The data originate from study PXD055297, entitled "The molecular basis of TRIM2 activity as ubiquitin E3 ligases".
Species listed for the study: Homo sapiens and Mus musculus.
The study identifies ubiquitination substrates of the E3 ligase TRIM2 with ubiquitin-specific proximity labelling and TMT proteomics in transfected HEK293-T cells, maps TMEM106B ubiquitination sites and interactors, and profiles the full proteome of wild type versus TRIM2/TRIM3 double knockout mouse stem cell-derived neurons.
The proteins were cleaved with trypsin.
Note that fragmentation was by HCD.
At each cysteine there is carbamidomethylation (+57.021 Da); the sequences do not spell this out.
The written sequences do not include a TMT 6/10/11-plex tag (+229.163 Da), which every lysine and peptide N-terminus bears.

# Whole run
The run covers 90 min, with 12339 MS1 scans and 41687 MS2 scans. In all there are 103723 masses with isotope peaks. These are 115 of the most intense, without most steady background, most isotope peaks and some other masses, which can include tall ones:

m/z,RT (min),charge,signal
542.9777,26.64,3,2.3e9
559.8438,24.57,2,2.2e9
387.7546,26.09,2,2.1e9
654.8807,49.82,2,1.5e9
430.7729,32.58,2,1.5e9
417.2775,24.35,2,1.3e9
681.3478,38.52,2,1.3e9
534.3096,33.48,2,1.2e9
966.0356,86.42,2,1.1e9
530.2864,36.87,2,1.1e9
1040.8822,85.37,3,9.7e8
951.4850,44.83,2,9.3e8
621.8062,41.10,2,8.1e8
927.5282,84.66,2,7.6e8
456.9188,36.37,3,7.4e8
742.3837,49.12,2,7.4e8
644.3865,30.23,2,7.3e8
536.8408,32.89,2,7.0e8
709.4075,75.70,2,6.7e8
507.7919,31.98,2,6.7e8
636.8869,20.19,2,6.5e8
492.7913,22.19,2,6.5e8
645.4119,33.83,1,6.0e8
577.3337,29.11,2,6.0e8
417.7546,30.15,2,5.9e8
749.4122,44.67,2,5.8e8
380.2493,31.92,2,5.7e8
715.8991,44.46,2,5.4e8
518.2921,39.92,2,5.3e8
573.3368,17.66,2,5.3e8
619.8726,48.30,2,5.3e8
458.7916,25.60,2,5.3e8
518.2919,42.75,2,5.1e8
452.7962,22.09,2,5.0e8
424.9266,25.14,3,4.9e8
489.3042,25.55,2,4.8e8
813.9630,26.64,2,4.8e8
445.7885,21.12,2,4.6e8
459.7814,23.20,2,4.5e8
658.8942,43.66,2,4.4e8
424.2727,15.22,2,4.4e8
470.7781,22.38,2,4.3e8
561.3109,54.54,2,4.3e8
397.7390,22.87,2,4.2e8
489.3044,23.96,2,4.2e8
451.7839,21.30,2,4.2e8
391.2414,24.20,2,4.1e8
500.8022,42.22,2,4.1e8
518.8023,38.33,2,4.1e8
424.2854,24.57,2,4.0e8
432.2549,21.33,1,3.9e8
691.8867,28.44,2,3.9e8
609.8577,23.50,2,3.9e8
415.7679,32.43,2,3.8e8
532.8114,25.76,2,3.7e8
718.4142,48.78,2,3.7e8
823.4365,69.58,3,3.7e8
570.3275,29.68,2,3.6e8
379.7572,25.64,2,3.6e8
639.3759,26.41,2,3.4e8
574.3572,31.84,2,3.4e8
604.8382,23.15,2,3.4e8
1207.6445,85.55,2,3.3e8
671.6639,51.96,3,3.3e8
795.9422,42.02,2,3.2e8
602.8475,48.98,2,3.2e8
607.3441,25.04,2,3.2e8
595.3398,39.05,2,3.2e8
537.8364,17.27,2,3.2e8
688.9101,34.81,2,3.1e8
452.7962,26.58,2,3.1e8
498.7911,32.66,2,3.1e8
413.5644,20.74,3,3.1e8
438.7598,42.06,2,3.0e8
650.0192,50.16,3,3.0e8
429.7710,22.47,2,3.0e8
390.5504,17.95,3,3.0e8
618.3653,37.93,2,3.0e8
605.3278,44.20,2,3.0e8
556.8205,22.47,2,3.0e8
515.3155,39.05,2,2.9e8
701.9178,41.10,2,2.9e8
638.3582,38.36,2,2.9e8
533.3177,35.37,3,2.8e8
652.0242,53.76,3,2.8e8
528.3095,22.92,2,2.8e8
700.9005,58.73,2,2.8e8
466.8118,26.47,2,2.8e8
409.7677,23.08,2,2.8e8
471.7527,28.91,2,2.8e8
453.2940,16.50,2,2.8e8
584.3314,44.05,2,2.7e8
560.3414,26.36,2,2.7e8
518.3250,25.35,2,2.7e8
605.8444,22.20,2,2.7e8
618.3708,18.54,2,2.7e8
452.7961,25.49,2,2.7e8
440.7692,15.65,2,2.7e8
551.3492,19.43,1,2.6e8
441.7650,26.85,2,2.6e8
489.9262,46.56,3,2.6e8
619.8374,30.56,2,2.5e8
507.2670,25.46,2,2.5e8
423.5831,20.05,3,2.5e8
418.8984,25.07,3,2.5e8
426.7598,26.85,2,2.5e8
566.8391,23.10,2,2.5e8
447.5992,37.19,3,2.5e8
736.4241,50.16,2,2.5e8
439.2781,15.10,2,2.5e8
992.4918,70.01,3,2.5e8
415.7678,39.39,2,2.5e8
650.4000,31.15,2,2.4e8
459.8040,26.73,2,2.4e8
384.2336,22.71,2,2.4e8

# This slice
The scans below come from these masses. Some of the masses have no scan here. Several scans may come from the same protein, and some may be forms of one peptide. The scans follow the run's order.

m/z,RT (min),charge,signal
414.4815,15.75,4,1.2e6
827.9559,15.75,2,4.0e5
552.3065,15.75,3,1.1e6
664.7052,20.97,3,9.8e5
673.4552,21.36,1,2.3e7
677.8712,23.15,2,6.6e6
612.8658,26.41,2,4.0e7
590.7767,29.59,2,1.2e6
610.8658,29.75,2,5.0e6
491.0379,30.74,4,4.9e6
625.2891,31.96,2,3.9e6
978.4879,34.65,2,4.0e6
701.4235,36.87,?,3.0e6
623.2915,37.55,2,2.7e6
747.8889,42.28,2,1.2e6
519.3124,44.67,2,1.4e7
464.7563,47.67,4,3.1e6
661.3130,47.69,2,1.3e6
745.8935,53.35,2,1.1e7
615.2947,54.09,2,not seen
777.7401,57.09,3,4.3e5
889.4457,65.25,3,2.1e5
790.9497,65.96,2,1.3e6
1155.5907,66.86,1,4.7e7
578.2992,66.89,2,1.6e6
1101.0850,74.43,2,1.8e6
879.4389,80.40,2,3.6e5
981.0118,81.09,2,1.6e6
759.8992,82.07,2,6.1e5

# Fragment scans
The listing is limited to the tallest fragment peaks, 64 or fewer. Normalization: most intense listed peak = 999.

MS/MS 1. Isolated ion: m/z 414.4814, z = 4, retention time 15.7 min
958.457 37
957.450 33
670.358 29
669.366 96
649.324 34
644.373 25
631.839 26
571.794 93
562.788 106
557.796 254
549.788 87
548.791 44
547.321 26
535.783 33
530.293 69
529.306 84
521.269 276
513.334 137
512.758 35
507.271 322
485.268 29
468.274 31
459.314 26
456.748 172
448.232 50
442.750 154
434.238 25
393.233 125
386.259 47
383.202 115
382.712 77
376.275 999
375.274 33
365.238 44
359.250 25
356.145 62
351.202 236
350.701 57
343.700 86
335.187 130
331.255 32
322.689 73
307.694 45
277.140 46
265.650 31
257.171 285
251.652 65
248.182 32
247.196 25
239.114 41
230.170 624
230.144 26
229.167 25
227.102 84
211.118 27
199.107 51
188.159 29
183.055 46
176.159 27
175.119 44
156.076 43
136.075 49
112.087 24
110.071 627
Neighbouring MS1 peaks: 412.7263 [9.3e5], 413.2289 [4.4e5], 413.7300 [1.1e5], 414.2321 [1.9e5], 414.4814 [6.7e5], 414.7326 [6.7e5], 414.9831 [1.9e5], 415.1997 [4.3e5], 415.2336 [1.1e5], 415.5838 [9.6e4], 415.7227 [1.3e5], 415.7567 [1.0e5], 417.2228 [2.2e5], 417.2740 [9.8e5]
Peaks accounted for: y1 376.275, y2 513.334, y2²⁺ 257.171, y3²⁺ 307.694, y6²⁺ 485.268, y8²⁺ 631.839, b1 393.233, b2 530.293, b2²⁺ 265.650, b3²⁺ 343.700, b5²⁺ 456.748, b6²⁺ 521.269, b7²⁺ 571.794, y1-NH3 359.250, b3-NH3 669.366, b3-NH3²⁺ 335.187, b5-NH3²⁺ 448.232, b6-NH3²⁺ 512.758, b7-H2O²⁺ 562.788, a1 365.238, int PE-CO 199.107, int TH-CO 211.118, int PE 227.102, int TH 239.114, int PEE 356.145, int RPE 383.202, imm. H 110.071, imm. R-NH3 112.087, imm. Y 136.075, tag ion 230.170
Peptide call: YHRPEETHK (firm)

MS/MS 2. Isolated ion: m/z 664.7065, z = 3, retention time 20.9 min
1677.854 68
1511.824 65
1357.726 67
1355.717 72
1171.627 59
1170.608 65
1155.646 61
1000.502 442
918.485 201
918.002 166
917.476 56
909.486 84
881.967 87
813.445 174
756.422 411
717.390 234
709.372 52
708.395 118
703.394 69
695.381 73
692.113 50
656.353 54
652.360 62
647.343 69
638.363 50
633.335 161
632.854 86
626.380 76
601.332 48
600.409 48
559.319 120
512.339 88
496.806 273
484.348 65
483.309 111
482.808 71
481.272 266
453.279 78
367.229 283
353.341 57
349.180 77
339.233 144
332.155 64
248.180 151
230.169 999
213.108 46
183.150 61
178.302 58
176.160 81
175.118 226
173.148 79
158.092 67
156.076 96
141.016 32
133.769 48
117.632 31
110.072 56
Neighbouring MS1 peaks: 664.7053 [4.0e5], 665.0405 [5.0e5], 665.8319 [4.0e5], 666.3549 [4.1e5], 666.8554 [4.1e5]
Peaks accounted for: y1 175.118, y3 349.180, y5 559.319, y7 717.390, y10 1000.502, y13 1511.824, y13²⁺ 756.422, y14²⁺ 813.445, b1 367.229, b2 481.272, b5²⁺ 496.806, b8²⁺ 638.363, b14²⁺ 909.486, y1-NH3 158.092, y3-NH3 332.155, b10-H2O²⁺ 708.395, a1 339.233, a2 453.279, int PGK 512.339, int NPGK 626.380, imm. H 110.072, tag ion 230.169
Peptide call: HNPGKPGEGTPISSR (firm)

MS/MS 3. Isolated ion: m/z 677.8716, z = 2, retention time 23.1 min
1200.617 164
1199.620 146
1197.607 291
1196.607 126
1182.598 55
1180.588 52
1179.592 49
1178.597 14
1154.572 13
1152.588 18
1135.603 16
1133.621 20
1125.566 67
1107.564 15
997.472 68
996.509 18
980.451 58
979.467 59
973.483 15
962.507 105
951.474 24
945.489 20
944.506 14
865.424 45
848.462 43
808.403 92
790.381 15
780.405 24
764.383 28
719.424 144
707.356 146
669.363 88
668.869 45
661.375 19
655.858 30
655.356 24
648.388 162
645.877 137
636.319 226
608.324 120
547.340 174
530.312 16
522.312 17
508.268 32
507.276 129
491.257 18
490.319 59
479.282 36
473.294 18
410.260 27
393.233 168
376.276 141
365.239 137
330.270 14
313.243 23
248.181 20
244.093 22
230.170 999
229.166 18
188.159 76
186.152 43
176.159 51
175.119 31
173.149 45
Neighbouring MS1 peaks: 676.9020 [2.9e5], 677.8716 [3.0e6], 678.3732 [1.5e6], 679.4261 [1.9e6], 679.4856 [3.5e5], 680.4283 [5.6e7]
Peaks accounted for: y1 376.276, y2 490.319, y3 547.340, y4 648.388, y5 719.424, y6 848.462, y7 962.507, b1 393.233, b2 507.276, b3 636.319, b4 707.356, b5 808.403, b6 865.424, b7 979.467, y2-NH3 473.294, y3-NH3 530.312, y7-H2O 944.506, y7-NH3 945.489, a1 365.239, a2 479.282, a3 608.324, a5 780.405, a7 951.474, p-H2O²⁺ 668.869, p-NH3²⁺ 669.363, int NE 244.093, tag ion 230.170
Peptide call: YNEATGNK (firm)

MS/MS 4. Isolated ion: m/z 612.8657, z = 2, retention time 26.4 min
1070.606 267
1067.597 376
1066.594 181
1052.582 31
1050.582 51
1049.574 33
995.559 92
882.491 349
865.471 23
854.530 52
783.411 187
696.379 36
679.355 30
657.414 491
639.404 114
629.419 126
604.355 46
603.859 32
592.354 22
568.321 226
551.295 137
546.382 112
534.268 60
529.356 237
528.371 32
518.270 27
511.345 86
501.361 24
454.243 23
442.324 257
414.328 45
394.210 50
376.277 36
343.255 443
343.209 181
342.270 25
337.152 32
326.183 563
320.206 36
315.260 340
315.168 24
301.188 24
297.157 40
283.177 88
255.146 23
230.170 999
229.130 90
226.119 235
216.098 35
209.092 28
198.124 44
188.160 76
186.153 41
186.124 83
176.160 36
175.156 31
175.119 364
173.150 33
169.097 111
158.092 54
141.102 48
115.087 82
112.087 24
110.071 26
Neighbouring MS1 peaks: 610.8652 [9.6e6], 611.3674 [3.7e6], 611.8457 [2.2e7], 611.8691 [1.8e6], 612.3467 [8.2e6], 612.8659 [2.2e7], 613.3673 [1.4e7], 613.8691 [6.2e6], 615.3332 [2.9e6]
Peaks accounted for: y1 175.119, y3 343.209, y5 568.321, y6 696.379, y7 783.411, b1 343.255, b2 442.324, b3 529.356, b4 657.414, y1-NH3 158.092, y2-NH3 229.130, y3-NH3 326.183, y4-NH3 454.243, y5-NH3 551.295, y6-NH3 679.355, b3-H2O 511.345, b4-H2O 639.404, a1 315.260, a2 414.328, a3 501.361, a4 629.419, p-H2O²⁺ 603.859, p-NH3²⁺ 604.355, int PA-CO 141.102, int PA 169.097, int QP-CO 198.124, int SQ 216.098, int QP 226.119, int QPA 297.157, int VSQ 315.168, int PQPA 394.210, imm. R-NH3 112.087, tag ion 230.170
Peptide call: IVSQPQPAR (firm)

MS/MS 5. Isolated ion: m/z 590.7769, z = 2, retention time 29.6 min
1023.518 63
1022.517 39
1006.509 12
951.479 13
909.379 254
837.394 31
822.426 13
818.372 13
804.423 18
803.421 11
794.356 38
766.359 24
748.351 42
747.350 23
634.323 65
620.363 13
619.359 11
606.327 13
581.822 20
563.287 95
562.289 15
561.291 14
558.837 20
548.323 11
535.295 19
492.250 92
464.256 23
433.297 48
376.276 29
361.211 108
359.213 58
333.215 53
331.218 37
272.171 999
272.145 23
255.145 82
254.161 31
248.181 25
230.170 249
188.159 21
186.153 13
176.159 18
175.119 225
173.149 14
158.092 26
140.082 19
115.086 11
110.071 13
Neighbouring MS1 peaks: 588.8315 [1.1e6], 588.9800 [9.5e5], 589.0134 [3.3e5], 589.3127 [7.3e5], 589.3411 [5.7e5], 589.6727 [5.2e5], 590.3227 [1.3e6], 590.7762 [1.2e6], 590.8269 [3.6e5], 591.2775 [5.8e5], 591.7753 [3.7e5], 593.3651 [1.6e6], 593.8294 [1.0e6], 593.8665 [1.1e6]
Peaks accounted for: y1 175.119, y2 272.171, b1 361.211, b2 492.250, b3 563.287, b4 634.323, b5 794.356, b6 909.379, y1-NH3 158.092, y2-H2O 254.161, y2-NH3 255.145, a1 333.215, a2 464.256, a3 535.295, a4 606.327, a5 766.359, tag ion 230.170
Peptide call: MMAACDPR (firm)

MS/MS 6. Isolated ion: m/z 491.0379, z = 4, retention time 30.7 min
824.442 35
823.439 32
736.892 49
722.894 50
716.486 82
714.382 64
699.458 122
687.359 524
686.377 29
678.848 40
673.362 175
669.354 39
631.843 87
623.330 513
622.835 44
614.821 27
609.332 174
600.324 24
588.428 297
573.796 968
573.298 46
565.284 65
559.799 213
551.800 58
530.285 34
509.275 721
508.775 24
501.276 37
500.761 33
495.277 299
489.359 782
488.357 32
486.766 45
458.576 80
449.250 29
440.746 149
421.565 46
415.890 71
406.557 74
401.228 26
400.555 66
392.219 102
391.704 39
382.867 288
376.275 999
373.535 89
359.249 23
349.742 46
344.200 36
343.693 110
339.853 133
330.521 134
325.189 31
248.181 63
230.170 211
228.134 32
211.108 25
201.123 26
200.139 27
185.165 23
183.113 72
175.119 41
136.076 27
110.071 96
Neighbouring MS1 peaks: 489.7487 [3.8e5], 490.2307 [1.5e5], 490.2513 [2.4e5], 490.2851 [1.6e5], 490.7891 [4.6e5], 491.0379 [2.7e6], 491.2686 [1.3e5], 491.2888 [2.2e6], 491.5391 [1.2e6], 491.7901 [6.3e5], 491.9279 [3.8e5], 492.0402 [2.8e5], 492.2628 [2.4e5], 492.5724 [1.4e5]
Peaks accounted for: y1 376.275, y2 489.359, y3 588.428, y4 716.486, b4 686.377, b4²⁺ 343.693, b5²⁺ 392.219, b6²⁺ 440.746, b7²⁺ 509.275, b7³⁺ 339.853, b8²⁺ 573.796, b8³⁺ 382.867, b9²⁺ 623.330, b9³⁺ 415.890, b10²⁺ 687.359, b10³⁺ 458.576, b11²⁺ 736.892, y1-NH3 359.249, y4-NH3 699.458, b4-NH3 669.354, b7-NH3²⁺ 500.761, b8-NH3²⁺ 565.284, b9-NH3²⁺ 614.821, b10-NH3²⁺ 678.848, int VQ-CO 200.139, int VQ 228.134, imm. H 110.071, tag ion 230.170
Peptide call: NGERPPHEVQVIK (firm)

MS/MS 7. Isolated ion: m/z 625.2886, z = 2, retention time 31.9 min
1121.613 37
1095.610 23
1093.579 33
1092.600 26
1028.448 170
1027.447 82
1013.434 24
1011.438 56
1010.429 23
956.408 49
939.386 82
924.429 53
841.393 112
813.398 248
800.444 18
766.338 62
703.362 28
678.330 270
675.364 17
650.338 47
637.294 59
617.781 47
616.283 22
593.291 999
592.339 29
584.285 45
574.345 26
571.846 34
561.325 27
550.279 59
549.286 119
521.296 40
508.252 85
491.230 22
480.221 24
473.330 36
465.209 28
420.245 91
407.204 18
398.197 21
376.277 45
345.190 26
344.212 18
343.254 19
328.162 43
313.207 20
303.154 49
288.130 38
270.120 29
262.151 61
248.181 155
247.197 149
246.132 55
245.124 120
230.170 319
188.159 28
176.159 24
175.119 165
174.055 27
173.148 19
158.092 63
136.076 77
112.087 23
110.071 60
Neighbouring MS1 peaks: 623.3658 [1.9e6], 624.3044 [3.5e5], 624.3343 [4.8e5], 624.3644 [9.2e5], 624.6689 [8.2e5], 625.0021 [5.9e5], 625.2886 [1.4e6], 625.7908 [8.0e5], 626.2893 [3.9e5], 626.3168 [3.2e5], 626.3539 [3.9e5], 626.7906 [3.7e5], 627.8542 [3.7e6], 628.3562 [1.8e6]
Peaks accounted for: y1 175.119, y2 262.151, b1 420.245, b2 549.286, b3 678.330, b4 841.393, y1-NH3 158.092, y2-NH3 245.124, y3-CH4SO 345.190, y4-CH4SO 508.252, y5-CH4SO 637.294, y6-CH4SO 766.338, b5-CH4SO 924.429, a2 521.296, a3 650.338, a4 813.398, p-CH4SO²⁺ 593.291, p-H2O²⁺ 616.283, imm. R-NH3 112.087, imm. Y 136.076, tag ion 230.170
Peptide call: W(kyn)EEYM(ox)SR (good)

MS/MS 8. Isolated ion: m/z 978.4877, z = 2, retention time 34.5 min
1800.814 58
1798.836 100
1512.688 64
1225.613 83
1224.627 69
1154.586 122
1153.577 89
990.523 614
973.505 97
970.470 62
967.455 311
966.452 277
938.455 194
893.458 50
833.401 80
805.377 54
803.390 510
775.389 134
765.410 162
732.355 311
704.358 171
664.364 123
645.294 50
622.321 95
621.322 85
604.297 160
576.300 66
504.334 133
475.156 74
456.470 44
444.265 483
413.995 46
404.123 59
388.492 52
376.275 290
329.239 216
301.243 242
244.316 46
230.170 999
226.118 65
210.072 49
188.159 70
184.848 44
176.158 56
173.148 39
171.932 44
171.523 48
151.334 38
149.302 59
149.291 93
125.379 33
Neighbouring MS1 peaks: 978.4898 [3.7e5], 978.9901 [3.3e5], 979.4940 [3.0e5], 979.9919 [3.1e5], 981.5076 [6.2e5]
Peaks accounted for: y1 376.275, y2 504.334, y3 664.364, y4 765.410, y6 990.523, y7 1153.577, y8 1224.627, b1 329.239, b2 444.265, b3 604.297, b4 732.355, b5 803.390, b6 966.452, y6-NH3 973.505, y11-H2O²⁺ 805.377, a1 301.243, a3 576.300, a4 704.358, a6 938.455, int PQ 226.118, int DCQ 404.123, int DCQA 475.156, tag ion 230.170, b6 isotope 967.455, y7 isotope 1154.586
Peptide call: VDCQAYPQTCQK (firm)

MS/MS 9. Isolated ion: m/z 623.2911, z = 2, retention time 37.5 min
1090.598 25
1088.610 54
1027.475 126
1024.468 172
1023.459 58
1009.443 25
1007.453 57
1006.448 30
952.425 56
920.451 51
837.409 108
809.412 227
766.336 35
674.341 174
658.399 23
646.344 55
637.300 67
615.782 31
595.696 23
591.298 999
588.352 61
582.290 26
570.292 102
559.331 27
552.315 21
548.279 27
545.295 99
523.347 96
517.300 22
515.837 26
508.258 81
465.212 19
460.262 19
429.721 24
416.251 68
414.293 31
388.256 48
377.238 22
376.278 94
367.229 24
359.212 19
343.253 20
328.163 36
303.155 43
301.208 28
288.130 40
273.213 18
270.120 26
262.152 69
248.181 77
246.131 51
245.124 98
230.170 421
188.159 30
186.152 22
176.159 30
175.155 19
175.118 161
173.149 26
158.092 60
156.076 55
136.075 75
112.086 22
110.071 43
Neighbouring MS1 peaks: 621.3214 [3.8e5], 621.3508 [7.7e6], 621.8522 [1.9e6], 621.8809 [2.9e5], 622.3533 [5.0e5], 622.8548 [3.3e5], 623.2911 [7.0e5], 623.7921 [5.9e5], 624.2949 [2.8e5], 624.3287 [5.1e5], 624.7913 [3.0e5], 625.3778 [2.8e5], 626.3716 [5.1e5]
Against scan 7, this peptide measures about 3.99 Da lighter. The peaks in common include scan 7's y1 and y2. Moved by the same mass: that scan's b1 to 416.251, b2 to 545.295, b3 to 674.341, b4 to 837.409.
Peaks accounted for: y1 175.118, y2 262.152, b1 416.251, b2 545.295, b3 674.341, b4 837.409, y1-NH3 158.092, y2-NH3 245.124, y4-CH4SO 508.258, y5-CH4SO 637.300, y6-CH4SO 766.336, a1 388.256, a2 517.300, a3 646.344, a4 809.412, p-CH4SO²⁺ 591.298, imm. R-NH3 112.086, imm. Y 136.075, tag ion 230.170
Peptide call: WEEYM(ox)SR (firm)

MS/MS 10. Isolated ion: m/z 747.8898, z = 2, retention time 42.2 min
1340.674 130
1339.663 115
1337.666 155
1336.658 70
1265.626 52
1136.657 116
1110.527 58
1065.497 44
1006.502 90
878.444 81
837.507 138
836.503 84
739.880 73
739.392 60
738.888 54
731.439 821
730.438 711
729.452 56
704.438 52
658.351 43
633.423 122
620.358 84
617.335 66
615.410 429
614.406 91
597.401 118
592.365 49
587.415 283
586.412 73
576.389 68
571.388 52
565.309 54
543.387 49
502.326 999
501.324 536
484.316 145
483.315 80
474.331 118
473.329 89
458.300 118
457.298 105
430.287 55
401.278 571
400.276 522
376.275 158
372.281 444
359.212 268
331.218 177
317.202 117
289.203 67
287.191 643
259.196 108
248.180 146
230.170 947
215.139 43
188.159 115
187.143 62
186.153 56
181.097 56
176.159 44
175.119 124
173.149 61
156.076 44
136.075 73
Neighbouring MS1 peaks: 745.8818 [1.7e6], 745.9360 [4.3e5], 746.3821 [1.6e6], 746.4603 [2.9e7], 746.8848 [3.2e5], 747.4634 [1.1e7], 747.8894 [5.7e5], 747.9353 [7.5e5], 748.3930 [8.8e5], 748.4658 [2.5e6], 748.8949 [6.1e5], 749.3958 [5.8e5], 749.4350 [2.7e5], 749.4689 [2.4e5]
Peaks accounted for: y1 175.119, y5 617.335, y8 1065.497, b1 317.202, b2 430.287, b3 620.358, b5 878.444, b6 1006.502, a1 289.203, a3 592.365, p-H2O²⁺ 738.888, tag ion 230.170, p-H2O²⁺ isotope 739.392
Peptide call: SIW(kyn)EEQINSR (tentative)

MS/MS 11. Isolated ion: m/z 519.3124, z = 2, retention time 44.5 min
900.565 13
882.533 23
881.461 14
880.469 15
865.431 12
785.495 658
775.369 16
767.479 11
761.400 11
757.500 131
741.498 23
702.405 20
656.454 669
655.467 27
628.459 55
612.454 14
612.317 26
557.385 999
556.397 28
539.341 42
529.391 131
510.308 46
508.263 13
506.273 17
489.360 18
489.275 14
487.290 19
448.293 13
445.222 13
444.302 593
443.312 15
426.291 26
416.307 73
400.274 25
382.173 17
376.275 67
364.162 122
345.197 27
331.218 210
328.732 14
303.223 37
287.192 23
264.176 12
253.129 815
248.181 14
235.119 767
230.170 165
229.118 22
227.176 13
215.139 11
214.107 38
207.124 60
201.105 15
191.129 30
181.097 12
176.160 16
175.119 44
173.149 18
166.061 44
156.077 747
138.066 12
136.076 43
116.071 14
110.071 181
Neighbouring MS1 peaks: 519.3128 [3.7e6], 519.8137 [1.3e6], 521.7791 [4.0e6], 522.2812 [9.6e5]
Peaks accounted for: y1 156.077, y2 253.129, y3 382.173, b1 331.218, b2 444.302, b3 557.385, b4 656.454, b5 785.495, y1-H2O 138.066, y2-H2O 235.119, y3-H2O 364.162, b2-H2O 426.291, b5-H2O 767.479, a1 303.223, a2 416.307, a3 529.391, a4 628.459, a5 757.500, p-H2O²⁺ 510.308, int LI 227.176, int VE 229.118, imm. H 110.071, tag ion 230.170
Peptide call: TLIVEPH (firm)

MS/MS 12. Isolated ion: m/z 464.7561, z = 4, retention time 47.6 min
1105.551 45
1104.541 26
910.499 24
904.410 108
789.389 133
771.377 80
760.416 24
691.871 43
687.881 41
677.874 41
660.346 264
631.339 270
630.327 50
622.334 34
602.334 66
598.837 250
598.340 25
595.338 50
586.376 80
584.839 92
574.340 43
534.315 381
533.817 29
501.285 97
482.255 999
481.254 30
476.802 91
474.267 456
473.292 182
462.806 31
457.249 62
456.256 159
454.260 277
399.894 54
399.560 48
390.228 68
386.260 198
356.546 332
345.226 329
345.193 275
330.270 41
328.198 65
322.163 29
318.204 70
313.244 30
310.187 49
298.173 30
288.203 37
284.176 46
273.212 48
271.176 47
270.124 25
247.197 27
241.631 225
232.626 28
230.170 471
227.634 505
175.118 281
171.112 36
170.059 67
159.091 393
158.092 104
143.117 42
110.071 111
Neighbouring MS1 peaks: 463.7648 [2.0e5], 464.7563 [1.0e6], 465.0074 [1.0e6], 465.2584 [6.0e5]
Peaks accounted for: y1 175.118, y2 288.203, y3 345.226, y4 474.267, y5 660.346, y6 789.389, y7 904.410, y8²⁺ 631.339, y9²⁺ 687.881, b1 345.193, b2 482.255, b2²⁺ 241.631, b3 595.338, b3²⁺ 298.173, b4²⁺ 476.802, b4³⁺ 318.204, b5²⁺ 534.315, b5³⁺ 356.546, b6²⁺ 598.837, b6³⁺ 399.560, b7²⁺ 691.871, y1-NH3 158.092, y2-NH3 271.176, y3-NH3 328.198, y4-H2O 456.256, y5-NH3²⁺ 322.163, y6-H2O 771.377, y8-H2O²⁺ 622.334, b2-H2O²⁺ 232.626, a2 454.260, int GL-CO 143.117, int GL 171.112, int KD 473.292, int IKD 586.376, int KDE 602.334, imm. H 110.071, imm. W 159.091, tag ion 230.170, b6³⁺ isotope 399.894
Peptide call: DHIKDEWEGLR (firm)

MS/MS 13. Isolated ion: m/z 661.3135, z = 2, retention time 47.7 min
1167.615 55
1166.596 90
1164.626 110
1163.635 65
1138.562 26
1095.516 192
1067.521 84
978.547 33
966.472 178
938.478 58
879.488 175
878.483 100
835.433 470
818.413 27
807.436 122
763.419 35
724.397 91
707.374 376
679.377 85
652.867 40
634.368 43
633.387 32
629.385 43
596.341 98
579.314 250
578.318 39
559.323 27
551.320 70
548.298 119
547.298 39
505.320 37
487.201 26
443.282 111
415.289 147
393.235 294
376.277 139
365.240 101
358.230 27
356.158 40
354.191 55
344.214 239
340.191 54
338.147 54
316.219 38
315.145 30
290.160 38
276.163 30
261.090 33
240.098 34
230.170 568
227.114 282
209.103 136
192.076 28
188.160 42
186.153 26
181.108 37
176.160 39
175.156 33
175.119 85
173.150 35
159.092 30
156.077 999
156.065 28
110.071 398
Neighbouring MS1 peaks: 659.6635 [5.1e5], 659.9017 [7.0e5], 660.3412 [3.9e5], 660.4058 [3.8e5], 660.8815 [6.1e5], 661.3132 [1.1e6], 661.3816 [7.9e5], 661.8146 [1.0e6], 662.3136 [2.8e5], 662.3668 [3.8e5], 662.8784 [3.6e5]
Peaks accounted for: y1 156.077, y2 227.114, y3 356.158, y4 487.201, b1 393.235, b2 579.314, b3 707.374, b4 835.433, b5 966.472, b6 1095.516, y2-H2O 209.103, y3-H2O 338.147, b4-NH3 818.413, a1 365.240, a2 551.320, a3 679.377, a4 807.436, a5 938.478, a6 1067.521, int ME 261.090, int WQ 315.145, imm. H 110.071, imm. W 159.092, tag ion 230.170
Peptide call: YWQQMEAH (firm)

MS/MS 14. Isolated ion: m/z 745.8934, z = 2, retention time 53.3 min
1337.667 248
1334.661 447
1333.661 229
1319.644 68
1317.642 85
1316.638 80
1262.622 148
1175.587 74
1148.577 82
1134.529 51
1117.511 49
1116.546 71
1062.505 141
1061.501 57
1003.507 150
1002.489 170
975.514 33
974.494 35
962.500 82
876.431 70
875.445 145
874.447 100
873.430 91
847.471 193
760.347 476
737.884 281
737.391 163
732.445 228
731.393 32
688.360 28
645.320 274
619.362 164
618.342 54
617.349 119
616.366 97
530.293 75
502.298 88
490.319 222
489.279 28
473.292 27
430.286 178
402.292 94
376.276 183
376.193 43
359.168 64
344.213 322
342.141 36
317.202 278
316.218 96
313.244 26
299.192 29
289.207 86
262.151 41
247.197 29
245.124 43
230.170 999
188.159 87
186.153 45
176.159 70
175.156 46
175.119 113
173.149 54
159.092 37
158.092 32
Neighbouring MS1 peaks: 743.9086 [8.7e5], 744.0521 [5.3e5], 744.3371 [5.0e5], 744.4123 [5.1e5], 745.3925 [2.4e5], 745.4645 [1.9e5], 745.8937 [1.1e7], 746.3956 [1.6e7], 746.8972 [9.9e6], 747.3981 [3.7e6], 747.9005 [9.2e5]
Peaks accounted for: y1 175.119, y2 262.151, y3 376.193, y4 489.279, y8 1061.501, b1 317.202, b2 430.286, b3 616.366, b5 874.447, y1-NH3 158.092, y2-NH3 245.124, y3-NH3 359.168, a1 289.207, a2 402.292, imm. W 159.092, tag ion 230.170
Peptide call: SIWEEQINSR (firm)

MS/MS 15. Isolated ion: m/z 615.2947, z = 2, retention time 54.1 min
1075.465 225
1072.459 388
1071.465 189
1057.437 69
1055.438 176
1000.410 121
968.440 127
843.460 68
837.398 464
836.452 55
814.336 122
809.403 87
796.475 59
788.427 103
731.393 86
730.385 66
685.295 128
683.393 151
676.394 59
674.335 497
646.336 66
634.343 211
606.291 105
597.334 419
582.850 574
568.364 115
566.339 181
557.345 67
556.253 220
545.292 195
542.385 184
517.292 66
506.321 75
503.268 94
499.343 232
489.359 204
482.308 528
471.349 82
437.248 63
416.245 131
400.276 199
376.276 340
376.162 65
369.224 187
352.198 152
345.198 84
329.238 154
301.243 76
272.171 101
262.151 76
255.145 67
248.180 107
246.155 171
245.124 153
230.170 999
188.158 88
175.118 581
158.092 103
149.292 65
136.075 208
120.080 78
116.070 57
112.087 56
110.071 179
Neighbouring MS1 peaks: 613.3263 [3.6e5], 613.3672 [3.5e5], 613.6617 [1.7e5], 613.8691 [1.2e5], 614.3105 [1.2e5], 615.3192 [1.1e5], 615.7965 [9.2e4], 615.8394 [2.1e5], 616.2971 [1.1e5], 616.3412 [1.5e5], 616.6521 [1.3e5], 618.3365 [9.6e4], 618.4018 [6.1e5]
Compared with scan 9, this peptide measures about 15.99 Da lighter. Recurring here: that scan's b1, b2, b3, b4, y1 and y2.
Peaks accounted for: y1 175.118, y2 262.151, y4 556.253, y5 685.295, y6 814.336, b1 416.245, b2 545.292, b3 674.335, b4 837.398, b5 968.440, y1-NH3 158.092, y2-NH3 245.124, y3-NH3 376.162, a2 517.292, a3 646.336, a4 809.403, p-H2O²⁺ 606.291, imm. R-NH3 112.087, imm. Y 136.075, tag ion 230.170
Peptide call: WEEYMSR (firm)

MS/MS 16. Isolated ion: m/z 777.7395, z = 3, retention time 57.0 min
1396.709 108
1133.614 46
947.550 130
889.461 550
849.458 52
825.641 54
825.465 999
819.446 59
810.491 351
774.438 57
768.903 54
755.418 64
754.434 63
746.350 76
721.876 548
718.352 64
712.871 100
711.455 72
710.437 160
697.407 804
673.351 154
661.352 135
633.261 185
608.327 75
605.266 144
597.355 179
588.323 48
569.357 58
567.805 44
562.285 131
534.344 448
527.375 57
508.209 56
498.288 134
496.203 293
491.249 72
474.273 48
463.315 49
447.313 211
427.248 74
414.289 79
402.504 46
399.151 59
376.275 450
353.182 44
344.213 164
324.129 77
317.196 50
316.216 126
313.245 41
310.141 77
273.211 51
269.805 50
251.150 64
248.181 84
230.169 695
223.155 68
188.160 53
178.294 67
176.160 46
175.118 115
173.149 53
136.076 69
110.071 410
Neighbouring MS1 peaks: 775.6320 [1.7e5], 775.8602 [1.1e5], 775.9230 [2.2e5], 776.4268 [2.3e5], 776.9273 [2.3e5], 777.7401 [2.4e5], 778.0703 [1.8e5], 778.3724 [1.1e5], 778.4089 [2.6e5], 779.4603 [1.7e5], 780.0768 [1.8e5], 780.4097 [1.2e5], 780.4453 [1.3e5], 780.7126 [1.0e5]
Peaks accounted for: y1 376.275, y2 447.313, y3 534.344, y4 697.407, y5 810.491, y6 947.550, y8 1133.614, y10²⁺ 673.351, y11²⁺ 721.876, b1 344.213, b2 491.249, b3 562.285, b4 661.352, b5 774.438, b6 889.461, y11-H2O²⁺ 712.871, b2-CH4SO 427.248, b3-CH4SO 498.288, b4-CH4SO 597.355, b5-CH4SO 710.437, b6-CH4SO 825.465, a1 316.216, int HL-CO 223.155, int HL 251.150, int DPP 310.141, int ADH 324.129, int PDAD 399.151, int PPDAD 496.203, int PPDADH 633.261, imm. H 110.071, imm. Y 136.076, tag ion 230.169
Peptide call: NM(ox)AVLDPPDADHLYSAK (firm)

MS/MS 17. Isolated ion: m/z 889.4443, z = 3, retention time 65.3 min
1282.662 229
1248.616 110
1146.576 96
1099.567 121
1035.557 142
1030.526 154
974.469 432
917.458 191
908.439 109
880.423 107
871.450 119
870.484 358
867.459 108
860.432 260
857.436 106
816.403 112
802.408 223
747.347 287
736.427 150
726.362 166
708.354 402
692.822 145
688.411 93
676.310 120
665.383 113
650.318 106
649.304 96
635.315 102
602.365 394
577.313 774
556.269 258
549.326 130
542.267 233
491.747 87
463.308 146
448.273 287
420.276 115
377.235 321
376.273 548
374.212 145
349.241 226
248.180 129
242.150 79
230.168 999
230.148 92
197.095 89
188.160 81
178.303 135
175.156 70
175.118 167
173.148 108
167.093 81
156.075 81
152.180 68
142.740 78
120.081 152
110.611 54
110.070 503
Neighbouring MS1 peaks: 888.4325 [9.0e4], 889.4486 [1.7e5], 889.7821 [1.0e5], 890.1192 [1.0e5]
Peaks accounted for: y1 376.273, y3 602.365, y6 870.484, y10 1282.662, b4 676.310, b5 747.347, b6 860.432, b7 917.458, b8 974.469, b9²⁺ 556.269, b10²⁺ 649.304, b11²⁺ 692.822, int AIG 242.150, imm. H 110.070, tag ion 230.168
Peptide call: DEAMAIGGHWSPSLDGPNPEK (firm)

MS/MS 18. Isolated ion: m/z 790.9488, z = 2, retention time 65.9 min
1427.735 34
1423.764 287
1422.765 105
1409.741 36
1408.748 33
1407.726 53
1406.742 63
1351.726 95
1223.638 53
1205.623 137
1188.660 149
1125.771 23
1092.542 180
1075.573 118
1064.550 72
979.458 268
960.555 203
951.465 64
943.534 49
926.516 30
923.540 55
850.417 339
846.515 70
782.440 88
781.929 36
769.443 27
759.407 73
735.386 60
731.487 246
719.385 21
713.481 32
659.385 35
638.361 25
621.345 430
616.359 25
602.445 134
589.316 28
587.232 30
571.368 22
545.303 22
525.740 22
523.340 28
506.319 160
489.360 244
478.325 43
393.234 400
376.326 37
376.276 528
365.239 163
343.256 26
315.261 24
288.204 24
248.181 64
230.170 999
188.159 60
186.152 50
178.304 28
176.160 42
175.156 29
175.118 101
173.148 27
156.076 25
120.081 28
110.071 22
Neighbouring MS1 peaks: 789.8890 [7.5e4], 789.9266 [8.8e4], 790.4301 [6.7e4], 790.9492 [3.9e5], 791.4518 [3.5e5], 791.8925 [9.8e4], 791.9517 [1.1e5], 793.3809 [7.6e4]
Peaks accounted for: y1 376.276, y2 489.360, y3 602.445, y4 731.487, y5 846.515, y6 960.555, y8 1188.660, b1 393.234, b2 506.319, b3 621.345, b4 735.386, b5 850.417, b6 979.458, b7 1092.542, b8 1205.623, y4-H2O 713.481, y6-NH3 943.534, a1 365.239, a2 478.325, a6 951.465, a7 1064.550, p-NH3²⁺ 782.440, tag ion 230.170
Peptide call: YLDNDELLK (firm)

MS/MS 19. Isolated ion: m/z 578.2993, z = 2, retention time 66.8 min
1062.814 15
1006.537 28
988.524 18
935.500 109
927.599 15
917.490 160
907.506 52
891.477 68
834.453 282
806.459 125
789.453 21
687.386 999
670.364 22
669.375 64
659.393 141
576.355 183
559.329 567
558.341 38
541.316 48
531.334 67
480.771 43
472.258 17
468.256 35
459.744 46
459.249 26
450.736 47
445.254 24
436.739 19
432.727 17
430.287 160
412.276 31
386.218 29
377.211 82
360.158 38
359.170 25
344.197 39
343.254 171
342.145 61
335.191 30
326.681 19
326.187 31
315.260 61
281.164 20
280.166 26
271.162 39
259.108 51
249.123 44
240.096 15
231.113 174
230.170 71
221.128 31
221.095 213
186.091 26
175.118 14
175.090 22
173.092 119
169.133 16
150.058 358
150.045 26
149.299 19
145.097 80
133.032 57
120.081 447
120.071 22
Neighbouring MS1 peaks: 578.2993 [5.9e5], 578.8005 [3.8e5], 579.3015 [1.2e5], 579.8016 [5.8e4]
Peaks accounted for: y1 150.058, y2 221.095, b1 343.254, b2 430.287, b3 559.329, b4 687.386, b5 834.453, b6 935.500, b7 1006.537, b2-H2O 412.276, b3-H2O 541.316, b4-H2O 669.375, b4-NH3 670.364, b6-H2O 917.490, b7-H2O 988.524, a1 315.260, a3 531.334, a4 659.393, a5 806.459, a6 907.506, int TA-CO 145.097, int TA 173.092, int FT-CO 221.128, int FT-H2O 231.113, int FT 249.123, imm. F 120.081, tag ion 230.170
Peptide call: ISEQFTAM (firm)

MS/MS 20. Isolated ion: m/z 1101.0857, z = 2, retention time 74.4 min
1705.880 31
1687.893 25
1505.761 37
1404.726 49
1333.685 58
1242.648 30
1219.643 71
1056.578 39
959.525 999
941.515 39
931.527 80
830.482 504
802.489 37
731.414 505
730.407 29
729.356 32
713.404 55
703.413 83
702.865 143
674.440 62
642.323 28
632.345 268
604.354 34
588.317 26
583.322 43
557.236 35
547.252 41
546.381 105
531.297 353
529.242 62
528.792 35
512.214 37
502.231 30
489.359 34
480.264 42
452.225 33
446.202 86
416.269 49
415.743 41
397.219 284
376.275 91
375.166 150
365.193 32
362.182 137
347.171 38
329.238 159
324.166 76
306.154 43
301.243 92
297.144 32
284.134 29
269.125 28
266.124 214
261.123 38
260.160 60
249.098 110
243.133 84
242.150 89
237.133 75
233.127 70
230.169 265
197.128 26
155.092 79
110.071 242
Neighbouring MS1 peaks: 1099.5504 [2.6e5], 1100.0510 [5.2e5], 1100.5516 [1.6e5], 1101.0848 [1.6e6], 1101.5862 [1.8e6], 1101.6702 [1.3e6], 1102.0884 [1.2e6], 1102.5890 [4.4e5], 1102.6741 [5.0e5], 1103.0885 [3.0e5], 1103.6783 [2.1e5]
Peaks accounted for: y2 260.160, y3 397.219, y5 583.322, y11 1242.648, b1 329.238, b2 416.269, b3 531.297, b4 632.345, b5 731.414, b6 830.482, b7 959.525, b8 1056.578, b9 1219.643, b10 1333.685, b11 1404.726, b12 1505.761, b14 1705.880, y2-H2O 242.150, y2-NH3 243.133, b5-H2O 713.404, b7-H2O 941.515, a1 301.243, a4 604.354, a6 802.489, a7 931.527, int PY-CO 233.127, int VH 237.133, int PY 261.123, int HQ 266.124, int SVH-H2O 306.154, int SVH 324.166, int VHQ 365.193, int PYN 375.166, int PYNA 446.202, int SVHQ 452.225, int PYNAT 547.252, imm. H 110.071, tag ion 230.169
Peptide call: VSDTVVEPYNATLSVHQL (firm)

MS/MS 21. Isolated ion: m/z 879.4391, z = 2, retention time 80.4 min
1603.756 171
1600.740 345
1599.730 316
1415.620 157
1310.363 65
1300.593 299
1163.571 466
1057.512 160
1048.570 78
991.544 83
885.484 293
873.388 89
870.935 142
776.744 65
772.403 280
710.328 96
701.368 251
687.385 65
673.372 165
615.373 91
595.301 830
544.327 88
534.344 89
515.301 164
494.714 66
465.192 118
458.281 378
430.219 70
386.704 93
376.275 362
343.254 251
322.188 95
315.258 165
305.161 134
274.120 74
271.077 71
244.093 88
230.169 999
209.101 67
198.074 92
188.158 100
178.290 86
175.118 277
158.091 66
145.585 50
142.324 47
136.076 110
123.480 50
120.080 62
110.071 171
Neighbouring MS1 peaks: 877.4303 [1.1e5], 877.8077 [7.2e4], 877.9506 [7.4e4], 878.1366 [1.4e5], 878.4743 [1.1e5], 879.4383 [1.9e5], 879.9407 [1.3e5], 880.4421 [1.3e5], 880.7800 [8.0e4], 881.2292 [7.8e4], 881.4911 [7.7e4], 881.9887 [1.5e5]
Peaks accounted for: y1 175.118, y2 322.188, y4 595.301, y5 710.328, y6 873.388, y8 1057.512, y10 1300.593, y11 1415.620, b1 343.254, b2 458.281, b4 701.368, b5 772.403, b6 885.484, b8 1163.571, y1-NH3 158.091, y2-NH3 305.161, y3-NH3 465.192, a1 315.258, a3 544.327, a4 673.372, p-NH3²⁺ 870.935, int NE 244.093, int IC 274.120, imm. F 120.080, imm. Y 136.076, tag ion 230.169
Peptide call: IDNEALYDICFR (firm)

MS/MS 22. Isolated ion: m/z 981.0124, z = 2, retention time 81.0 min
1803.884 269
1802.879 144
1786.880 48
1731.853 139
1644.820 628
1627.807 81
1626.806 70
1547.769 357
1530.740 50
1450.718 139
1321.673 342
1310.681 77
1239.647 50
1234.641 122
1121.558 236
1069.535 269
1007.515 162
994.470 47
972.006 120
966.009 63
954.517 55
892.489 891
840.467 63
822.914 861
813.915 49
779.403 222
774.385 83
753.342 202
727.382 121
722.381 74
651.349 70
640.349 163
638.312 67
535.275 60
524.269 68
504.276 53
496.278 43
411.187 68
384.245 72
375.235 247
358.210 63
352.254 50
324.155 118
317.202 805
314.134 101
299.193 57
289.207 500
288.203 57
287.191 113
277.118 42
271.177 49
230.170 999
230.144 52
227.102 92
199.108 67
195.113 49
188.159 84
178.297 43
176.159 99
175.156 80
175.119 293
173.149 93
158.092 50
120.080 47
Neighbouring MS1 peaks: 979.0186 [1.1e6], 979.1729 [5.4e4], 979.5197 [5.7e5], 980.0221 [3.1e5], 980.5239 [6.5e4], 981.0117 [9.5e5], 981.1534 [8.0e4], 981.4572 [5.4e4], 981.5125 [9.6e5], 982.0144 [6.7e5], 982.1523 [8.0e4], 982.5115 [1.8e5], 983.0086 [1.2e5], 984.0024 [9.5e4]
Peaks accounted for: y1 175.119, y2 288.203, y3 375.235, y4 504.276, y5 651.349, y6 722.381, y7 779.403, y8 892.489, y9 1007.515, y10 1121.558, y11 1234.641, y12 1321.673, y13 1450.718, y14 1547.769, y14²⁺ 774.385, y15 1644.820, y15²⁺ 822.914, b1 317.202, b4 640.349, b5 727.382, b6 840.467, b7 954.517, b8 1069.535, b10 1239.647, b11 1310.681, y1-NH3 158.092, y2-NH3 271.177, y3-NH3 358.210, y14-NH3 1530.740, y15-H2O 1626.806, y15-NH3 1627.807, y15-H2O²⁺ 813.915, a1 289.207, p-H2O²⁺ 972.006, int PP 195.113, int PE-CO 199.108, int PE 227.102, int FE 277.118, int PES 314.134, int PPE 324.155, int PPES 411.187, int PPESL 524.269, int PPESLN 638.312, imm. F 120.080, tag ion 230.170
Peptide call: SPPESLNDLGAFESLR (firm)

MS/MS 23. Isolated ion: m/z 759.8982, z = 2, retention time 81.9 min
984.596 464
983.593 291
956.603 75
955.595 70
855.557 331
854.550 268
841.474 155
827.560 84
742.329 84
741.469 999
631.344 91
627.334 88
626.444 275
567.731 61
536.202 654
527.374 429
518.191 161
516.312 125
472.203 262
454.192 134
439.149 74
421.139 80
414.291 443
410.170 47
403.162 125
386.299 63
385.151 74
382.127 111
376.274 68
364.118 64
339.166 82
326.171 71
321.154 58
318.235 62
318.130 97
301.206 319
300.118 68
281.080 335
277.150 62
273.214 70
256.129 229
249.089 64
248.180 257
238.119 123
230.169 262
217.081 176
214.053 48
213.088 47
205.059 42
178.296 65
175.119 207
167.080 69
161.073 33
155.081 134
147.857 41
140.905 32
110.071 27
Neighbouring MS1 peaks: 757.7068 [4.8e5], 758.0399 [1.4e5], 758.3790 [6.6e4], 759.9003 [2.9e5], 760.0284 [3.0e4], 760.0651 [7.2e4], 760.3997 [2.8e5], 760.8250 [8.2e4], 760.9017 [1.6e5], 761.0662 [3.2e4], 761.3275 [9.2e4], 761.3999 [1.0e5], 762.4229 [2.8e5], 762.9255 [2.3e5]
Peaks accounted for: y2 281.080, y3 382.127, y4 439.149, y5 536.202, b1 301.206, b2 414.291, b3 527.374, b4 626.444, b5 741.469, b6 854.550, b7 983.593, y2-CH4SO 217.081, y3-CH4SO 318.130, y3-H2O 364.118, y4-H2O 421.139, y5-CH4SO 472.203, y5-H2O 518.191, a1 273.214, a2 386.299, a7 955.595, int PG 155.081, int PGT-H2O 238.119, int TM(ox) 249.089, int PGT 256.129, int PGTM(ox) 403.162, tag ion 230.169, a7 isotope 956.603
Peptide call: AILVDLEPGTM(ox)D (firm)

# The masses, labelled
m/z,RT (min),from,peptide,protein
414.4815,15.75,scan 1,YHRPEETHK,Ccar1
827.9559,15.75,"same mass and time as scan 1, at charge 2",YHRPEETHK,Ccar1
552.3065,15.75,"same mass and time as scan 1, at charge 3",YHRPEETHK,Ccar1
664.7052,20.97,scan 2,HNPGKPGEGTPISSR,Zc3h7b
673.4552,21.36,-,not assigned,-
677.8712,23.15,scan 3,YNEATGNK,Tubb2b
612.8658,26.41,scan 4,IVSQPQPAR,Ccar1
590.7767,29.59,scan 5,MMAACDPR,Tubb2b (or a close relative)
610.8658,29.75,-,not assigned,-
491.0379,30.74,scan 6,NGERPPHEVQVIK,Aqr
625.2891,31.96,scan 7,W(kyn)EEYM(ox)SR,Aqr
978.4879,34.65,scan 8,VDCQAYPQTCQK,Dnajc10
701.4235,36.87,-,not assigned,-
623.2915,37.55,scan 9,WEEYM(ox)SR,Aqr
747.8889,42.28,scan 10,SIW(kyn)EEQINSR (only a guess),"Dnajc10, if the peptide is right"
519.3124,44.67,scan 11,TLIVEPH,Aqr
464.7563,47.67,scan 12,DHIKDEWEGLR,Aqr
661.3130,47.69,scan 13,YWQQMEAH,Zc3h7b
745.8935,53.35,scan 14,SIWEEQINSR,Dnajc10
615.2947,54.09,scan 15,WEEYMSR,Aqr
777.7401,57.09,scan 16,NM(ox)AVLDPPDADHLYSAK,Ccar1
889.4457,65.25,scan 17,DEAMAIGGHWSPSLDGPNPEK,Ccar1
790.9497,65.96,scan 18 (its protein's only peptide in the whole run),YLDNDELLK,Znf598 (rests on one peptide)
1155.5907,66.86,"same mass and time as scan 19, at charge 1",ISEQFTAM,Tubb2b (or a close relative)
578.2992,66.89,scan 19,ISEQFTAM,Tubb2b (or a close relative)
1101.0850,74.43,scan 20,VSDTVVEPYNATLSVHQL,Tubb2b (or a close relative)
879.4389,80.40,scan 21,IDNEALYDICFR,Tubb2b (or a close relative)
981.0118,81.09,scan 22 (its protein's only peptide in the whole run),SPPESLNDLGAFESLR,Vps50 (rests on one peptide)
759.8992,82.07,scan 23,AILVDLEPGTM(ox)D,Tubb2b (or a close relative)

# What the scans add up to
- Scans 1, 4, 16 and 17: 4 peptides of Cell division cycle and apoptosis regulator protein 1 (Ccar1, Q8CH18). These scans cover residues 282-290, 429-445, 492-512 and 547-555 of its 1146 residues.
- Scans 2 and 13: 2 peptides of Zinc finger CCCH type containing 7B (Zc3h7b, F8VPP8). These scans cover residues 664-671 and 810-824 of its 982 residues.
- Scans 3, 5, 19, 20, 21 and 23: 6 peptides of Tubulin beta-2B chain (Tubb2b, Q9CWF2). These scans cover residues 51-58, 63-74, 175-192, 202-213, 299-306 and 381-388 of its 445 residues. 5 of the peptides could also come from a close relative.
- Scans 6, 7, 9, 11, 12 and 15: 4 peptides of RNA helicase aquarius (Aqr, Q8CFQ3). These scans cover residues 547-557, 776-782, 944-950 and 1348-1360 of its 1481 residues.
- Scans 8 and 14: 2 peptides of DnaJ homolog subfamily C member 10 (Dnajc10, Q9DC23). These scans cover residues 726-737 and 757-766 of its 793 residues. Scan 10 may belong here too.